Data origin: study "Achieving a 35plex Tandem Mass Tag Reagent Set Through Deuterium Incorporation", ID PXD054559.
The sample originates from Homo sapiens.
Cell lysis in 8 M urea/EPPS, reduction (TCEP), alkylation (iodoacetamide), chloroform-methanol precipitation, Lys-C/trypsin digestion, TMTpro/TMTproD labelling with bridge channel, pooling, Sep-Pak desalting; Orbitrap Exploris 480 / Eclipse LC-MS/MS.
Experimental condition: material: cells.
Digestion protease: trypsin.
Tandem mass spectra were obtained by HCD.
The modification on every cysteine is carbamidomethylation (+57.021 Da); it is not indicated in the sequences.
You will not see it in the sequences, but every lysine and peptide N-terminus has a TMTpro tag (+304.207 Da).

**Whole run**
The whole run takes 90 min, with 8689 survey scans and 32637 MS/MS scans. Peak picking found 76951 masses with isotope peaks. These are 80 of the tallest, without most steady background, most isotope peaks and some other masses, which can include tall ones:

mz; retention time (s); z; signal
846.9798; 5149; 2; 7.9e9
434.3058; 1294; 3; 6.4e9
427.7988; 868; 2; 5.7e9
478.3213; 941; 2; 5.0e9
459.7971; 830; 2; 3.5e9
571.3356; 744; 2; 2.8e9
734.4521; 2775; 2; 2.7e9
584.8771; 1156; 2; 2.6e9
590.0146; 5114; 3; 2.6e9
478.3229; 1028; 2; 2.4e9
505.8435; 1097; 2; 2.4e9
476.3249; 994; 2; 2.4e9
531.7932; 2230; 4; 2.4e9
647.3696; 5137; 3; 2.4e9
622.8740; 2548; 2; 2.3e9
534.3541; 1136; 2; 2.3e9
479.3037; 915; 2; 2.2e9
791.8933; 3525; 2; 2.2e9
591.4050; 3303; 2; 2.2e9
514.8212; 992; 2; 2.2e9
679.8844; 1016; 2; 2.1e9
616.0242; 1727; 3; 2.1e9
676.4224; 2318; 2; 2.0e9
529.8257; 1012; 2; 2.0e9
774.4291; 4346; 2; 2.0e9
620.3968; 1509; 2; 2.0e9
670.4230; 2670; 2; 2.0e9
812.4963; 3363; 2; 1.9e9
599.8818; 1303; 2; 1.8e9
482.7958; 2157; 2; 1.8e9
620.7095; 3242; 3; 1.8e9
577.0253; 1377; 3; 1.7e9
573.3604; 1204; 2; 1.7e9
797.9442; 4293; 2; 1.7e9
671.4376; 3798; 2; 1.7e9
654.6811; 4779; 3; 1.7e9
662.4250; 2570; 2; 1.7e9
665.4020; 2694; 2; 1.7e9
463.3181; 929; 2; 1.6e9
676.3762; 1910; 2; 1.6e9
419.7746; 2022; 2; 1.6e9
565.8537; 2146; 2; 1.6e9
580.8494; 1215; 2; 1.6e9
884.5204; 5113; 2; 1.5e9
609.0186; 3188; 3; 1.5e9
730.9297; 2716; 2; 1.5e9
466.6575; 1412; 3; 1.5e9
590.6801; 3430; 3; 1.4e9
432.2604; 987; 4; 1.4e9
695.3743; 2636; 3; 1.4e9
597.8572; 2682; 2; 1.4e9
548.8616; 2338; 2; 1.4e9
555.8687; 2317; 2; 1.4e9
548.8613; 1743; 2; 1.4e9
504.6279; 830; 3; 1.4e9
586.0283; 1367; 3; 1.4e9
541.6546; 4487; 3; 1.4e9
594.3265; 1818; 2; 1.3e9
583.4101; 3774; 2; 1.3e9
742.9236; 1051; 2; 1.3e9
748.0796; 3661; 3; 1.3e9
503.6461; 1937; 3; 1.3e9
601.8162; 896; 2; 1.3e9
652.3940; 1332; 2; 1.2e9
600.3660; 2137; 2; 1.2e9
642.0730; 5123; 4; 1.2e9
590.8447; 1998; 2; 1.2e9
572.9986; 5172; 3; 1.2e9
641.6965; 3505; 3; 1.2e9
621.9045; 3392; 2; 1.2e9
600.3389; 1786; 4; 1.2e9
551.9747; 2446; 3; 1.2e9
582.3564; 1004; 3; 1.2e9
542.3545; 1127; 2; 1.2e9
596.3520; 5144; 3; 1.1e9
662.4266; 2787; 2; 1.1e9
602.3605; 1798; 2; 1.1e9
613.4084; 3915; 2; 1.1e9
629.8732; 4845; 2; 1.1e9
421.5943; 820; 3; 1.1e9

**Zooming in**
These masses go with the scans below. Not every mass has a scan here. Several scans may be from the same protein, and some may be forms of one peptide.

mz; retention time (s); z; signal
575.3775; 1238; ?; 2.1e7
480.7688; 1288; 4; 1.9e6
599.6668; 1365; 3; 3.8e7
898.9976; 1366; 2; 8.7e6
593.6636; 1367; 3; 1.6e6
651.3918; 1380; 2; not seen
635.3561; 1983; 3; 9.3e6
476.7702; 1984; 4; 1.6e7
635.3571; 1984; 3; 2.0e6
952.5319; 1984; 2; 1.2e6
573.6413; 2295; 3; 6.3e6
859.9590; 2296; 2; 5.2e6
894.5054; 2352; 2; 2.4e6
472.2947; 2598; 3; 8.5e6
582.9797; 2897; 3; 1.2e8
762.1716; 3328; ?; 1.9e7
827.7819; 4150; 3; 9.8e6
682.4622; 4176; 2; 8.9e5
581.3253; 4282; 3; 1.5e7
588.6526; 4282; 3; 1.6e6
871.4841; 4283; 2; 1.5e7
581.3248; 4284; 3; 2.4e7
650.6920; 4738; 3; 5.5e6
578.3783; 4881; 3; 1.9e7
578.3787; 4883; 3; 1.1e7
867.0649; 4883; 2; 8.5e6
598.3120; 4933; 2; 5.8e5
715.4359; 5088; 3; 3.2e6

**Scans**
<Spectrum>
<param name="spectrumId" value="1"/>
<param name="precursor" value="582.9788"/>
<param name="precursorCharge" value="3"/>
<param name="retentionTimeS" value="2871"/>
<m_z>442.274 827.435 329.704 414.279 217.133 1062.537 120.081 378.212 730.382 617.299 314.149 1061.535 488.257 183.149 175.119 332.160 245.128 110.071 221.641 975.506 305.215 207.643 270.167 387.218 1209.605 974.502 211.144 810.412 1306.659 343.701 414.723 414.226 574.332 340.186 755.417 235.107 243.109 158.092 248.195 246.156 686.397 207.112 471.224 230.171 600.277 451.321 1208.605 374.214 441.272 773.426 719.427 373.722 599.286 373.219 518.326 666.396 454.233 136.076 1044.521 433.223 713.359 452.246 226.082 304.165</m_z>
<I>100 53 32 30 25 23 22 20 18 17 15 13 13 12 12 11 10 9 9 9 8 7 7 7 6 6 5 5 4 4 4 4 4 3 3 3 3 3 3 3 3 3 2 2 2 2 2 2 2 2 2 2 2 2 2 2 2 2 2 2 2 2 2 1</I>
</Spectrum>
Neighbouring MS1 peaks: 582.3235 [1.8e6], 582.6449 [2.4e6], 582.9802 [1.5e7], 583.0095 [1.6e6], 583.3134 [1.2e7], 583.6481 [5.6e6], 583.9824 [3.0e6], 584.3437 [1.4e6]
Suggested sequence: HPFSFPLENQAR, 99%
Peaks accounted for:
  175.119 y1
  246.156 y2
  374.214 y3
  488.257 y4
  617.299 y5
  730.382 y6
  827.435 y7
  414.226 y7²⁺
  974.502 y8
  1061.535 y9
  1208.605 y10
  442.274 b1
  221.641 b1²⁺
  270.167 b2²⁺
  686.397 b3
  343.701 b3²⁺
  773.426 b4
  387.218 b4²⁺
  158.092 y1-NH3
  471.224 y4-NH3
  599.286 y5-H2O
  600.277 y5-NH3
  713.359 y6-NH3
  810.412 y7-NH3
  1044.521 y9-NH3
  755.417 b4-H2O
  378.212 b4-H2O²⁺
  414.279 a1
  183.149 int. PL-CO
  207.112 int. FS-CO
  211.144 int. PL
  217.133 int. PF-CO
  235.107 int. FS
  243.109 int. NQ
  245.128 int. PF
  314.149 int. PFS-H2O
  332.160 int. PFS
  340.186 int. PLE
  110.071 H immonium
  120.081 F immonium
  305.215 tag ion

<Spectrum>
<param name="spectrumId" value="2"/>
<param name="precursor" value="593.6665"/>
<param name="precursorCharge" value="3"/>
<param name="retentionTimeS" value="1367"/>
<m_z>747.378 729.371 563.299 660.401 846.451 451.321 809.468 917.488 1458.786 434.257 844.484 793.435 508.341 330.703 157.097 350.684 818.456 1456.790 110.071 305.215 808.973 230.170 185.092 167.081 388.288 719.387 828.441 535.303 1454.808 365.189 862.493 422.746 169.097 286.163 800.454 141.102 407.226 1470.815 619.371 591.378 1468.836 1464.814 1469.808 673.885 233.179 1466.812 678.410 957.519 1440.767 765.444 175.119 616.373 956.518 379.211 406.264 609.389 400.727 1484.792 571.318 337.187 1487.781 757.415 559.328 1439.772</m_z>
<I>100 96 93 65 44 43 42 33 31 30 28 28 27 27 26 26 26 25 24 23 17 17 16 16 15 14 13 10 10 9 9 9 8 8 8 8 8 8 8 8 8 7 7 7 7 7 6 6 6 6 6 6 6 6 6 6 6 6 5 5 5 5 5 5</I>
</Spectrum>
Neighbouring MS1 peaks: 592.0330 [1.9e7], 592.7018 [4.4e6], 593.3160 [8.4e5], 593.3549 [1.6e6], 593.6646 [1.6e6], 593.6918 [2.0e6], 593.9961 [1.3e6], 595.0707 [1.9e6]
Suggested sequence: EEPSVAPSS(-h2o)TGK, 60%; else EEPSVAPSST(-h2o)GK, 15%; else EEPSVAPS(-h2o)STGK, 10%
Peaks accounted for (best match):
  451.321 y1
  508.341 y2
  609.389 y3
  678.410 y4
  765.444 y5
  862.493 y6
  434.257 b1
  563.299 b2
  747.378 b4
  846.451 b5
  917.488 b6
  591.378 y3-H2O
  660.401 y4-H2O
  330.703 y4-H2O²⁺
  844.484 y6-H2O
  422.746 y6-H2O²⁺
  729.371 b4-H2O
  828.441 b5-H2O
  406.264 a1
  535.303 a2
  719.387 a4
  818.456 a5
  141.102 int. AP-CO
  157.097 int. PS-CO
  167.081 int. PS-H2O
  169.097 int. AP
  185.092 int. PS
  305.215 tag ion

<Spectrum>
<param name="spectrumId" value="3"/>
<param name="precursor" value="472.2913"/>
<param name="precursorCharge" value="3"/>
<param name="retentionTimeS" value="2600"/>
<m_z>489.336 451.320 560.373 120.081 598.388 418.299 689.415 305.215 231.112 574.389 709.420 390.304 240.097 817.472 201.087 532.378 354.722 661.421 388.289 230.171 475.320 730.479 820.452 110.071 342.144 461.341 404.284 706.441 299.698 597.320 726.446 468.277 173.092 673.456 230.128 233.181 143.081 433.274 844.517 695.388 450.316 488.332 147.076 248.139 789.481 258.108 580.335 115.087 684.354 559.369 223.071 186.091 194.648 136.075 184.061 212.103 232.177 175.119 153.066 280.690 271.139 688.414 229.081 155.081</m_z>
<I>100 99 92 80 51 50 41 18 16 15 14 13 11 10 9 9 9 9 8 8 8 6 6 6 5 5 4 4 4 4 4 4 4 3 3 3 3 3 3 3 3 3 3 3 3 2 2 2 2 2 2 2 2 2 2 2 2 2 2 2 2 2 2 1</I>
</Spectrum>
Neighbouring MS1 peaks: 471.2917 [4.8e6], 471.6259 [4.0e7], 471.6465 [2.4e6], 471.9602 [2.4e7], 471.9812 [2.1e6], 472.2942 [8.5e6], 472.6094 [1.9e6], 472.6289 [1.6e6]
Suggested sequence: LAAEQFK, 98%
Peaks accounted for:
  451.320 y1
  598.388 y2
  299.698 y2²⁺
  726.446 y3
  418.299 b1
  489.336 b2
  560.373 b3
  689.415 b4
  817.472 b5
  709.420 y3-NH3
  390.304 a1
  461.341 a2
  532.378 a3
  661.421 a4
  789.481 a5
  115.087 int. AA-CO
  143.081 int. AA
  173.092 int. AE-CO
  201.087 int. AE
  240.097 int. EQ-H2O
  258.108 int. EQ
  120.081 F immonium
  305.215 tag ion

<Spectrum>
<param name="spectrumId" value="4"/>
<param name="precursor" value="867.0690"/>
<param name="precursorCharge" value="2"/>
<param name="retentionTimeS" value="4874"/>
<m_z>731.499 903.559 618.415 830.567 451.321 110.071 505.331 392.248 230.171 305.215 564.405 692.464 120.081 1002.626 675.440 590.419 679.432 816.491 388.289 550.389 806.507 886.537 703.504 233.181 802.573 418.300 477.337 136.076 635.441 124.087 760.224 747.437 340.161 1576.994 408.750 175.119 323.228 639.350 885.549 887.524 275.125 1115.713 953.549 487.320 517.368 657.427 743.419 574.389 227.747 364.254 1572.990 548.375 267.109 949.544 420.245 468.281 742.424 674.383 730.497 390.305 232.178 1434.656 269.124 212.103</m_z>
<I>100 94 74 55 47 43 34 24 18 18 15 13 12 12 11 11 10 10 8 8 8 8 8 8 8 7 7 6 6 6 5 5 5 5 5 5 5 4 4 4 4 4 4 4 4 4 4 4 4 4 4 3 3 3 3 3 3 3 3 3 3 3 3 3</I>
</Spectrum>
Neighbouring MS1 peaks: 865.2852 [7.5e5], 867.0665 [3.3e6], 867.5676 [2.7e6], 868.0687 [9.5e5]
Suggested sequence: SLLLVPNGALK, 90%
Peaks accounted for:
  451.321 y1
  564.405 y2
  635.441 y3
  692.464 y4
  806.507 y5
  903.559 y6
  1002.626 y7
  1115.713 y8
  392.248 b1
  505.331 b2
  618.415 b3
  731.499 b4
  830.567 b5
  675.440 y4-NH3
  886.537 y6-NH3
  487.320 b2-H2O
  364.254 a1
  477.337 a2
  590.419 a3
  703.504 a4
  802.573 a5
  212.103 int. PN
  269.124 int. PNG
  340.161 int. PNGA
  305.215 tag ion

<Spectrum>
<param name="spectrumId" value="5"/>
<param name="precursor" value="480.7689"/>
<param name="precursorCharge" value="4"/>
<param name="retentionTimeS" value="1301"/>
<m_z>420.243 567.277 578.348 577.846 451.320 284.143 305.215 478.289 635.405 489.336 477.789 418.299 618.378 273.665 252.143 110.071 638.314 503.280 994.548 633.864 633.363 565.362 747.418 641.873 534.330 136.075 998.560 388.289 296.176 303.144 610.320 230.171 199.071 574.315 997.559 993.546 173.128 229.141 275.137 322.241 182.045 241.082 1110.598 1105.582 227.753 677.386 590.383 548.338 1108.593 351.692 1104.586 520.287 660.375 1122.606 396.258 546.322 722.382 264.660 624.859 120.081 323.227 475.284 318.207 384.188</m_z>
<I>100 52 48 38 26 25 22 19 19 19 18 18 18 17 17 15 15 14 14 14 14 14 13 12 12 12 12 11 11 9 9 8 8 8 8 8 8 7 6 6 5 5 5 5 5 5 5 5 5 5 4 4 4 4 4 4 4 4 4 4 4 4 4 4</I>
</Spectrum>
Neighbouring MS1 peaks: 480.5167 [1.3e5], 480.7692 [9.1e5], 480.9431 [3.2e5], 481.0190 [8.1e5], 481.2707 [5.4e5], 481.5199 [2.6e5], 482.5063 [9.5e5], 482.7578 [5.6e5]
Suggested sequence: DM(ox)AQSIYRPSK, 99%
Peaks accounted for:
  451.320 y1
  635.405 y3
  318.207 y3²⁺
  396.258 y4²⁺
  477.789 y5²⁺
  534.330 y6²⁺
  577.846 y7²⁺
  641.873 y8²⁺
  420.243 b1
  567.277 b2
  638.314 b3
  618.378 y3-NH3
  633.363 y8-NH3²⁺
  503.280 b2-CH4SO
  574.315 b3-CH4SO
  610.320 a3
  520.287 int. SIYR
  136.075 Y immonium
  305.215 tag ion
  478.289 y5²⁺ 13C
  578.348 y7²⁺ 13C
  633.864 y8-NH3²⁺ 13C

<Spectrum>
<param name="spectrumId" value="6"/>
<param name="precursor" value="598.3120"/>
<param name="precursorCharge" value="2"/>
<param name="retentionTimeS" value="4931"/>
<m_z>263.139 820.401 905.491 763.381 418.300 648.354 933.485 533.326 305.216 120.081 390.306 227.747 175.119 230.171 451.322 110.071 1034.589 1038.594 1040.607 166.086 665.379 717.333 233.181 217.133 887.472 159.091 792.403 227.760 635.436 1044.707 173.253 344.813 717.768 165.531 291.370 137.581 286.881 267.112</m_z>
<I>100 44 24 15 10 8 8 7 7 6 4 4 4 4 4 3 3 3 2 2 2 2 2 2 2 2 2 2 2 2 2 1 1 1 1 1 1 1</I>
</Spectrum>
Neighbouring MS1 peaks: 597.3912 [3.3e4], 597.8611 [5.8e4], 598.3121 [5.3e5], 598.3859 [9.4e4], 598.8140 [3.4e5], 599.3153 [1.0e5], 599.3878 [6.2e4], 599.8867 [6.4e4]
Suggested sequence: LDDDGLPF, 99%
Peaks accounted for:
  166.086 y1
  263.139 y2
  418.300 b1
  533.326 b2
  648.354 b3
  763.381 b4
  820.401 b5
  933.485 b6
  390.306 a1
  792.403 a5
  905.491 a6
  120.081 F immonium
  305.216 tag ion

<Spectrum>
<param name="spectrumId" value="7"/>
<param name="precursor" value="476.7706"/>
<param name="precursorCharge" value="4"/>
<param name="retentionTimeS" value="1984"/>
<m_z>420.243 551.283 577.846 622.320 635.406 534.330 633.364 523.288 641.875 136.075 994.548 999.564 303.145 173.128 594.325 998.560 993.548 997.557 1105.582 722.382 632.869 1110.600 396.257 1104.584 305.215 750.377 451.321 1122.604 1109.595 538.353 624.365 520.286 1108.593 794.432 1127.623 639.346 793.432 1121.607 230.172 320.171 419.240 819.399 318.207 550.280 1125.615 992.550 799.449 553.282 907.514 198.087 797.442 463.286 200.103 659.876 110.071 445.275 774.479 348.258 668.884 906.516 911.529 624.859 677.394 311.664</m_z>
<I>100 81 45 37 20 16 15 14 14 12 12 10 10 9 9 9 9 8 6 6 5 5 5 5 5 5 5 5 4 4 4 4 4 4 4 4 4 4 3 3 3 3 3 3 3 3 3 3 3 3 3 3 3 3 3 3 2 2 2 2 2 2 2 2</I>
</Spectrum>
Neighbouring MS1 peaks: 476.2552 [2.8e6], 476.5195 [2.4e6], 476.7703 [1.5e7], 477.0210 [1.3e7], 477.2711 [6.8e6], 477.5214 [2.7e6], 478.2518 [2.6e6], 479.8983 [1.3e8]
Against scan 5, this peptide measures about 15.99 Da lighter. Shared peaks include scan 5's b1, y1, y3, y3²⁺, y4²⁺, y6²⁺, y7²⁺ and y8²⁺. Shifted by that mass: that scan's b2 to 551.283, b3 to 622.320.
Suggested sequence: DMAQSIYRPSK, 99%
Peaks accounted for:
  451.321 y1
  538.353 y2
  635.406 y3
  318.207 y3²⁺
  396.257 y4²⁺
  534.330 y6²⁺
  577.846 y7²⁺
  641.875 y8²⁺
  677.394 y9²⁺
  420.243 b1
  551.283 b2
  622.320 b3
  750.377 b4
  774.479 y4-NH3
  632.869 y8-H2O²⁺
  633.364 y8-NH3²⁺
  668.884 y9-NH3²⁺
  819.399 b5-H2O
  523.288 a2
  594.325 a3
  722.382 a4
  200.103 int. AQ
  320.171 int. YR
  520.286 int. SIYR
  136.075 Y immonium
  305.215 tag ion

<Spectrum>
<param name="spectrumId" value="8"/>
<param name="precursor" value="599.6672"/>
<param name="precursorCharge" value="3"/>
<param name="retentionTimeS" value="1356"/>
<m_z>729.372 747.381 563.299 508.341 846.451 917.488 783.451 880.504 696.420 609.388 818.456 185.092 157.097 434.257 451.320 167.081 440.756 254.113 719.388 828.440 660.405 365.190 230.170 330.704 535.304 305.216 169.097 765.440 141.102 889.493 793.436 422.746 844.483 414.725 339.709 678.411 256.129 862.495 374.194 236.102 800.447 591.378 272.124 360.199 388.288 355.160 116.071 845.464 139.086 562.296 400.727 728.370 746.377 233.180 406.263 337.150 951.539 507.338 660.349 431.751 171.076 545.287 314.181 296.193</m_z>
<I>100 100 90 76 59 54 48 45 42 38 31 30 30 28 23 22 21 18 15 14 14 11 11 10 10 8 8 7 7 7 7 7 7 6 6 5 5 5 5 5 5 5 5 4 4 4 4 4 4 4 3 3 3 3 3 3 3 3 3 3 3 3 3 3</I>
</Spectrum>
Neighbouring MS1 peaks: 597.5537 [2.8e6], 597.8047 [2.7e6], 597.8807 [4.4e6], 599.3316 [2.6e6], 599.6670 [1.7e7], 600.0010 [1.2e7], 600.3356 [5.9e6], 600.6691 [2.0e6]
Suggested sequence: EEPSVAPSSTGK, 99%
Peaks accounted for:
  451.320 y1
  508.341 y2
  609.388 y3
  696.420 y4
  783.451 y5
  880.504 y6
  440.756 y6²⁺
  951.539 y7
  434.257 b1
  563.299 b2
  660.349 b3
  747.381 b4
  846.451 b5
  917.488 b6
  591.378 y3-H2O
  296.193 y3-H2O²⁺
  678.411 y4-H2O
  339.709 y4-H2O²⁺
  765.440 y5-H2O
  862.495 y6-H2O
  431.751 y6-H2O²⁺
  545.287 b2-H2O
  729.372 b4-H2O
  828.440 b5-H2O
  406.263 a1
  535.304 a2
  719.388 a4
  818.456 a5
  889.493 a6
  141.102 int. AP-CO
  157.097 int. PS-CO
  167.081 int. PS-H2O
  169.097 int. AP
  185.092 int. PS
  254.113 int. PSS-H2O
  256.129 int. APS
  272.124 int. PSS
  305.216 tag ion

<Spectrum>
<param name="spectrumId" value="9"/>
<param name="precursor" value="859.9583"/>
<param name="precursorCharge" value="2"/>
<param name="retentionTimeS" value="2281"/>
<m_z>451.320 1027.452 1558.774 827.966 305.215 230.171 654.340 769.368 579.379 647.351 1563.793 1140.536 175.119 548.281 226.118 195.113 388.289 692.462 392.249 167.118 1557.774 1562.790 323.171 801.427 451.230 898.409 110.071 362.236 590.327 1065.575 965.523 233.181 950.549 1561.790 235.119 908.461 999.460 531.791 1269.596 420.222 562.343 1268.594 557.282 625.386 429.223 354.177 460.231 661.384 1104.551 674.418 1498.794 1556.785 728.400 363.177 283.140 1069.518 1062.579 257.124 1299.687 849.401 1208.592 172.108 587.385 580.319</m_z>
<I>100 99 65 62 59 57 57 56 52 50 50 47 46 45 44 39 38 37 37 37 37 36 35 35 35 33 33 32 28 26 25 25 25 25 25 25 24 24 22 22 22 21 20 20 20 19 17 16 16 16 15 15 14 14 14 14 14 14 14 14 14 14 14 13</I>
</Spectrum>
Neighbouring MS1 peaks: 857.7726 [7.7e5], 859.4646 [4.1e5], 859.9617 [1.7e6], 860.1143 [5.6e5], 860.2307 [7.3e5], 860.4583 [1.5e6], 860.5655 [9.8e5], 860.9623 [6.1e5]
Suggested sequence: SFDDEEIQK, 99%
Peaks accounted for:
  451.320 y1
  579.379 y2
  692.462 y3
  950.549 y5
  1065.575 y6
  392.249 b1
  654.340 b3
  769.368 b4
  898.409 b5
  1027.452 b6
  1140.536 b7
  1268.594 b8
  999.460 a6
  305.215 tag ion
  1269.596 b8 13C

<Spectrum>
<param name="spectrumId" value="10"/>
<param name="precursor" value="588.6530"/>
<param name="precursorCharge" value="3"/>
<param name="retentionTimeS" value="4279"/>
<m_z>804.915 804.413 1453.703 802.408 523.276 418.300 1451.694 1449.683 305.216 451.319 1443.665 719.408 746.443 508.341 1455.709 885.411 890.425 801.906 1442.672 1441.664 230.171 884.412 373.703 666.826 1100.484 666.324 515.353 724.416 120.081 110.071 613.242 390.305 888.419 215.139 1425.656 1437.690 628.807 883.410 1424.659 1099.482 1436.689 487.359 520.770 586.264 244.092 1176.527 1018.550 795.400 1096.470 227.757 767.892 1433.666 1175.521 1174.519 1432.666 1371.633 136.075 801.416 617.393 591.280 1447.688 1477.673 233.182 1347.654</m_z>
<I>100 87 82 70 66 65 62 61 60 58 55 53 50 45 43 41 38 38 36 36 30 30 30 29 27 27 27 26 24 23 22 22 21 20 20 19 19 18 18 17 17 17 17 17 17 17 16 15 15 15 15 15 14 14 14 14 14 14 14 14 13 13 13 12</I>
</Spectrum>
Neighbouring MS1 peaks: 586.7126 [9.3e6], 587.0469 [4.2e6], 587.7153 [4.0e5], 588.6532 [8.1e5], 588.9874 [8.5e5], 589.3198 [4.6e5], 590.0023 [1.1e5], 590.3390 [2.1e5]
Suggested sequence: IWDLADTDGK + a sodium ion in place of a proton (+21.982 Da) (site open), 90%
Peaks accounted for:
  451.319 y1
  508.341 y2
  373.703 y4²⁺
  523.276 y7²⁺
  418.300 b1
  719.408 b3
  1018.550 b6
  390.305 a1
  305.216 tag ion

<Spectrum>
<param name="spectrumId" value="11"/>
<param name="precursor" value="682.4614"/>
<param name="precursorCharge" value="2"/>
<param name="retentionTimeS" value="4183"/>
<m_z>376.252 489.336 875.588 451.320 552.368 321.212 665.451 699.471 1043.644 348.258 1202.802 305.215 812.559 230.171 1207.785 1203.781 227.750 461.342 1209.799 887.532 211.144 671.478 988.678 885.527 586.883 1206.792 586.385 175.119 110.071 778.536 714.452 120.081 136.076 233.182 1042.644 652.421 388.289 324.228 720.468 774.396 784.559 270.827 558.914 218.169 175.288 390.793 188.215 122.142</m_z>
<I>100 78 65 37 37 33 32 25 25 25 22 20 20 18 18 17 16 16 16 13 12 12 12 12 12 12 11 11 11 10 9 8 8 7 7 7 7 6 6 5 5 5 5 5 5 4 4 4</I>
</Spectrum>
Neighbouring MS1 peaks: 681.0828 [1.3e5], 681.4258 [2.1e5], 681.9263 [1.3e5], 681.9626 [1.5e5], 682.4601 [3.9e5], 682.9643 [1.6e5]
Suggested sequence: ALPLLTK, 99%
Peaks accounted for:
  451.320 y1
  552.368 y2
  665.451 y3
  778.536 y4
  875.588 y5
  988.678 y6
  376.252 b1
  489.336 b2
  586.385 b3
  699.471 b4
  812.559 b5
  348.258 a1
  461.342 a2
  671.478 a4
  784.559 a5
  211.144 int. LP
  324.228 int. LPL
  305.215 tag ion

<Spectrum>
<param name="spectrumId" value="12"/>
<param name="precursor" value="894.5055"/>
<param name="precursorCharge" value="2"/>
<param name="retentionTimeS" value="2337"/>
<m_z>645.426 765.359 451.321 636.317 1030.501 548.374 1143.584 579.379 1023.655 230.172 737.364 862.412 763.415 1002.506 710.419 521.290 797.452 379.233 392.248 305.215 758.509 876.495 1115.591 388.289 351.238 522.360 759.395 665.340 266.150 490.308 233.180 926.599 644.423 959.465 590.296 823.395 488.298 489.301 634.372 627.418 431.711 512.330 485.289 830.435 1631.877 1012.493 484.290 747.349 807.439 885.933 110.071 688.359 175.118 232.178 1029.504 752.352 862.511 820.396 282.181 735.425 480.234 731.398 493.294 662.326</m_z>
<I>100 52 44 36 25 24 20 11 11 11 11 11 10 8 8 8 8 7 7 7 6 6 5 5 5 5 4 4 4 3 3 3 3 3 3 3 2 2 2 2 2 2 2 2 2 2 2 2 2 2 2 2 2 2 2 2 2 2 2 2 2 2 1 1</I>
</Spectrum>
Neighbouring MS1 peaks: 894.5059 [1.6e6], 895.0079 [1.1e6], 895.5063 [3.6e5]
Suggested sequence: SEDEPPALPPK, 99%
Peaks accounted for:
  451.321 y1
  548.374 y2
  645.426 y3
  758.509 y4
  926.599 y6
  1023.655 y7
  512.330 y7²⁺
  392.248 b1
  521.290 b2
  636.317 b3
  765.359 b4
  862.412 b5
  959.465 b6
  1030.501 b7
  1143.584 b8
  627.418 y3-H2O
  747.349 b4-H2O
  1012.493 b7-H2O
  493.294 a2
  737.364 a4
  1002.506 a7
  1115.591 a8
  266.150 int. PPA
  282.181 int. PAL
  379.233 int. PPAL
  305.215 tag ion

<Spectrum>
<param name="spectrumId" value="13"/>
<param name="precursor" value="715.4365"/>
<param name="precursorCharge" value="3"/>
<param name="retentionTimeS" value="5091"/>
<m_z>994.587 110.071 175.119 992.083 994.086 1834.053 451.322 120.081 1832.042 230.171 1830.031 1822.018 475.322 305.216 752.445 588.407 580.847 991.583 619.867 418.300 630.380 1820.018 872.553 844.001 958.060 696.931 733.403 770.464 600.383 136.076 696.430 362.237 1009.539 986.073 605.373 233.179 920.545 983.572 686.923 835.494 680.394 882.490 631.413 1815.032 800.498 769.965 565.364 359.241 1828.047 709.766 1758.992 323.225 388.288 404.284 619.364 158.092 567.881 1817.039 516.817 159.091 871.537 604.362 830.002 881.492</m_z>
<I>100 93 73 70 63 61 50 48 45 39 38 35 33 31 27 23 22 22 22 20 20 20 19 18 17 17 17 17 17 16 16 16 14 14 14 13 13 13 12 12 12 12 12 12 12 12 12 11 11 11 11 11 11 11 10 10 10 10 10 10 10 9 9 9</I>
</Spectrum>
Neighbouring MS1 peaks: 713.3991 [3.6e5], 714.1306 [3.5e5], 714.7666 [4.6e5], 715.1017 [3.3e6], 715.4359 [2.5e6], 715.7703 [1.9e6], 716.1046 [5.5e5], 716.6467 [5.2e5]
Suggested sequence: GILNKQEFFVALR via the M+1 peak, 99%
Peaks accounted for:
  175.119 y1
  359.241 y3
  605.373 y5
  752.445 y6
  881.492 y7
  1009.539 y8
  362.237 b1
  475.322 b2
  588.407 b3
  567.881 b5²⁺
  696.430 b7²⁺
  769.965 b8²⁺
  158.092 y1-NH3
  120.081 F immonium
  305.216 tag ion
  696.931 b7²⁺ 13C
  770.464 b8²⁺ 13C
  882.490 y7 13C

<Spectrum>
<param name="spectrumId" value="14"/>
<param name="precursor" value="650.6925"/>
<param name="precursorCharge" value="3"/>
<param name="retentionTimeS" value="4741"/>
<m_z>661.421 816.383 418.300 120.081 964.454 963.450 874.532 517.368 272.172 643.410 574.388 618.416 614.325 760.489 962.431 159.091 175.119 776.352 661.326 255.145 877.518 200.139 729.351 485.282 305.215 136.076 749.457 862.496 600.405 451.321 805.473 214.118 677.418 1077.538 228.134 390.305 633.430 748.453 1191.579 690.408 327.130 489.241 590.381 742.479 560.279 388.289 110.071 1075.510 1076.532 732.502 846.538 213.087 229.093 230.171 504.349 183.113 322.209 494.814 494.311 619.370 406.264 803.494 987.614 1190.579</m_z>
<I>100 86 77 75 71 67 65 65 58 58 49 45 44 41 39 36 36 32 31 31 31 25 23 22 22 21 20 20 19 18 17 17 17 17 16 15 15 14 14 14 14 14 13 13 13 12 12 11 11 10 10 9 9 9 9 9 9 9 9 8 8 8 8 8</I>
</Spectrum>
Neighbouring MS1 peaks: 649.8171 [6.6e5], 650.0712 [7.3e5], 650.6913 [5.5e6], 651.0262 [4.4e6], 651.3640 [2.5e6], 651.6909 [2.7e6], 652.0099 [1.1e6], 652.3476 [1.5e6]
Suggested sequence: LVGSVNLFSDENVPR, 99%
Peaks accounted for:
  175.119 y1
  272.172 y2
  485.282 y4
  614.325 y5
  729.351 y6
  816.383 y7
  963.450 y8
  1076.532 y9
  1190.579 y10
  418.300 b1
  517.368 b2
  574.388 b3
  661.421 b4
  760.489 b5
  874.532 b6
  987.614 b7
  255.145 y2-NH3
  643.410 b4-H2O
  742.479 b5-H2O
  390.305 a1
  633.430 a4
  846.538 a6
  200.139 int. NL-CO
  214.118 int. VN
  228.134 int. NL
  120.081 F immonium
  305.215 tag ion
  964.454 y8 13C

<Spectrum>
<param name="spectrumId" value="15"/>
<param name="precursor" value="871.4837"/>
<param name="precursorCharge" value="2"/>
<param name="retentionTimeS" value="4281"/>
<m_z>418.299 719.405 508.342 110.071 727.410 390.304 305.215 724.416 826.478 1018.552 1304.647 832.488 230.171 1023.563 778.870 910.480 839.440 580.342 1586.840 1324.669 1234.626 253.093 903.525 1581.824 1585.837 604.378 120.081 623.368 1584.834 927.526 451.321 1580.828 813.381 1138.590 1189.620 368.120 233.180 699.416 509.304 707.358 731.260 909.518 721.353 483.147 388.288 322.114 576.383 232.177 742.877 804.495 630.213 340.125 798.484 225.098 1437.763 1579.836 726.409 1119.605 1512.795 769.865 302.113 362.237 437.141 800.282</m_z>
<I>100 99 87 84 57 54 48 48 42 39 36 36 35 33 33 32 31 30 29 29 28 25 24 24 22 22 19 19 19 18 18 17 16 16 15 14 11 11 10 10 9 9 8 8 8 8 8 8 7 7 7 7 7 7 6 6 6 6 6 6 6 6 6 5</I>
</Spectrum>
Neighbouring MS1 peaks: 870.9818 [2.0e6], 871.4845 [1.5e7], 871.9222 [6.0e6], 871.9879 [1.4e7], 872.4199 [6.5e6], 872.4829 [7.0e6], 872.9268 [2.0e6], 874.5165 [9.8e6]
Relative to scan 10, this peptide measures about 21.98 Da lighter. The peaks in common include that scan's b1, b3, b6, y1 and y2.
Suggested sequence: IWDLADTDGK, 99%
Peaks accounted for:
  451.321 y1
  508.342 y2
  623.368 y3
  724.416 y4
  839.440 y5
  910.480 y6
  1023.563 y7
  1138.590 y8
  1324.669 y9
  418.299 b1
  604.378 b2
  719.405 b3
  832.488 b4
  903.525 b5
  1018.552 b6
  1119.605 b7
  1234.626 b8
  390.304 a1
  576.383 a2
  804.495 a4
  302.113 int. WD
  305.215 tag ion

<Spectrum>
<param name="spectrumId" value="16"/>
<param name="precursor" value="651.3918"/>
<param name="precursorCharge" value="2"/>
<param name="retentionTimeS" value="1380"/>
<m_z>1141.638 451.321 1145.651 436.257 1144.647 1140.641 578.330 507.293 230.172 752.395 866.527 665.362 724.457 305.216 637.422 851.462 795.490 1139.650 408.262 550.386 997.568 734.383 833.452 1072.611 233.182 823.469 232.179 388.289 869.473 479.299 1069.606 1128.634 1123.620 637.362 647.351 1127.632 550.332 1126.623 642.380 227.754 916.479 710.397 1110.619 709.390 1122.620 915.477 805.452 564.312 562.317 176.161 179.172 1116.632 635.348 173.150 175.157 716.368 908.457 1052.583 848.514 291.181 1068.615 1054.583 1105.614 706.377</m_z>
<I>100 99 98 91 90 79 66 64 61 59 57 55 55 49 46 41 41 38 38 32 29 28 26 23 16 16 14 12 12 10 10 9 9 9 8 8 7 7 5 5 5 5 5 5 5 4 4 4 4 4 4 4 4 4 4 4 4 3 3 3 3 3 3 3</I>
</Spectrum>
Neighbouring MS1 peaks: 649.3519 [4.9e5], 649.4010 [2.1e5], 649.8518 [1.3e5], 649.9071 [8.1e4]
Suggested sequence: MAASSVK, 99%
Peaks accounted for:
  451.321 y1
  550.386 y2
  637.422 y3
  724.457 y4
  795.490 y5
  866.527 y6
  436.257 b1
  507.293 b2
  578.330 b3
  665.362 b4
  752.395 b5
  851.462 b6
  848.514 y6-H2O
  647.351 b4-H2O
  734.383 b5-H2O
  833.452 b6-H2O
  408.262 a1
  479.299 a2
  550.332 a3
  823.469 a6
  642.380 prec-H2O²⁺
  305.216 tag ion

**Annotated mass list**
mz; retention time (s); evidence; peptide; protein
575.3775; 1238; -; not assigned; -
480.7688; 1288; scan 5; DM(ox)AQSIYRPSK; SNW1
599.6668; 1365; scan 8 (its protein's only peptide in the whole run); EEPSVAPSSTGK; NDUFAF2 (rests on one peptide)
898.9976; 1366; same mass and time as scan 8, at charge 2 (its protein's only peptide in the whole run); EEPSVAPSSTGK; NDUFAF2 (rests on one peptide)
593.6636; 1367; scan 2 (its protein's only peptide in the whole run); EEPSVAPSS(-h2o)TGK (site uncertain); NDUFAF2 (rests on one peptide)
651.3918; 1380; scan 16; MAASSVK; MYBBP1A
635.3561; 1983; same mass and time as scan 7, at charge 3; DMAQSIYRPSK; SNW1
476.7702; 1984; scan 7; DMAQSIYRPSK; SNW1
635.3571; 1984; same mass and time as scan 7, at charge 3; DMAQSIYRPSK; SNW1
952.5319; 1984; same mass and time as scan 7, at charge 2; DMAQSIYRPSK; SNW1
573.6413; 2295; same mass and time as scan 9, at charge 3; SFDDEEIQK; AKAP8
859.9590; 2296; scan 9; SFDDEEIQK; AKAP8
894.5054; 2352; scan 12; SEDEPPALPPK; EPS15
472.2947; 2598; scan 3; LAAEQFK; AKAP8
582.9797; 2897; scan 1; HPFSFPLENQAR; MYBBP1A
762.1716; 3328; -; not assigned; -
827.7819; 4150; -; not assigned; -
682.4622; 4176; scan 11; ALPLLTK; MYBBP1A
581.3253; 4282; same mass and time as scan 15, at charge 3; IWDLADTDGK; EPS15
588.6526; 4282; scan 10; IWDLADTDGK with a sodium ion in place of a proton (+21.982 Da) (unlocalised); EPS15
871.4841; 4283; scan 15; IWDLADTDGK; EPS15
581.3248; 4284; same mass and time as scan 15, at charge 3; IWDLADTDGK; EPS15
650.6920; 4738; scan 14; LVGSVNLFSDENVPR; MYBBP1A
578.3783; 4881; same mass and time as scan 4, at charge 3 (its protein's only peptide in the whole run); SLLLVPNGALK; COMMD7 (rests on one peptide)
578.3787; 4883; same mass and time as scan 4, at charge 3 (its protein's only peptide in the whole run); SLLLVPNGALK; COMMD7 (rests on one peptide)
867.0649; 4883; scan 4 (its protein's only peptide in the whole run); SLLLVPNGALK; COMMD7 (rests on one peptide)
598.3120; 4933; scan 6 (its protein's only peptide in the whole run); LDDDGLPF; POLR1B (or a close relative) (rests on one peptide)
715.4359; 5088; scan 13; GILNKQEFFVALR via the M+1 peak; EPS15

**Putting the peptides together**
- Scans 1, 11, 14 and 16: 4 peptides of Myb-binding protein 1A (MYBBP1A, Q9BQG0). These scans cover residues 232-246, 253-259, 312-318 and 499-510 of its 1328 residues.
- Scans 3 and 9: 2 peptides of A-kinase anchor protein 8 (AKAP8, O43823). These scans cover residues 399-407 and 510-516 of its 692 residues.
- Scans 10, 12, 13 and 15: 3 peptides of Epidermal growth factor receptor substrate 15 (EPS15, P42566). These scans cover residues 56-78 and 764-774 of its 896 residues.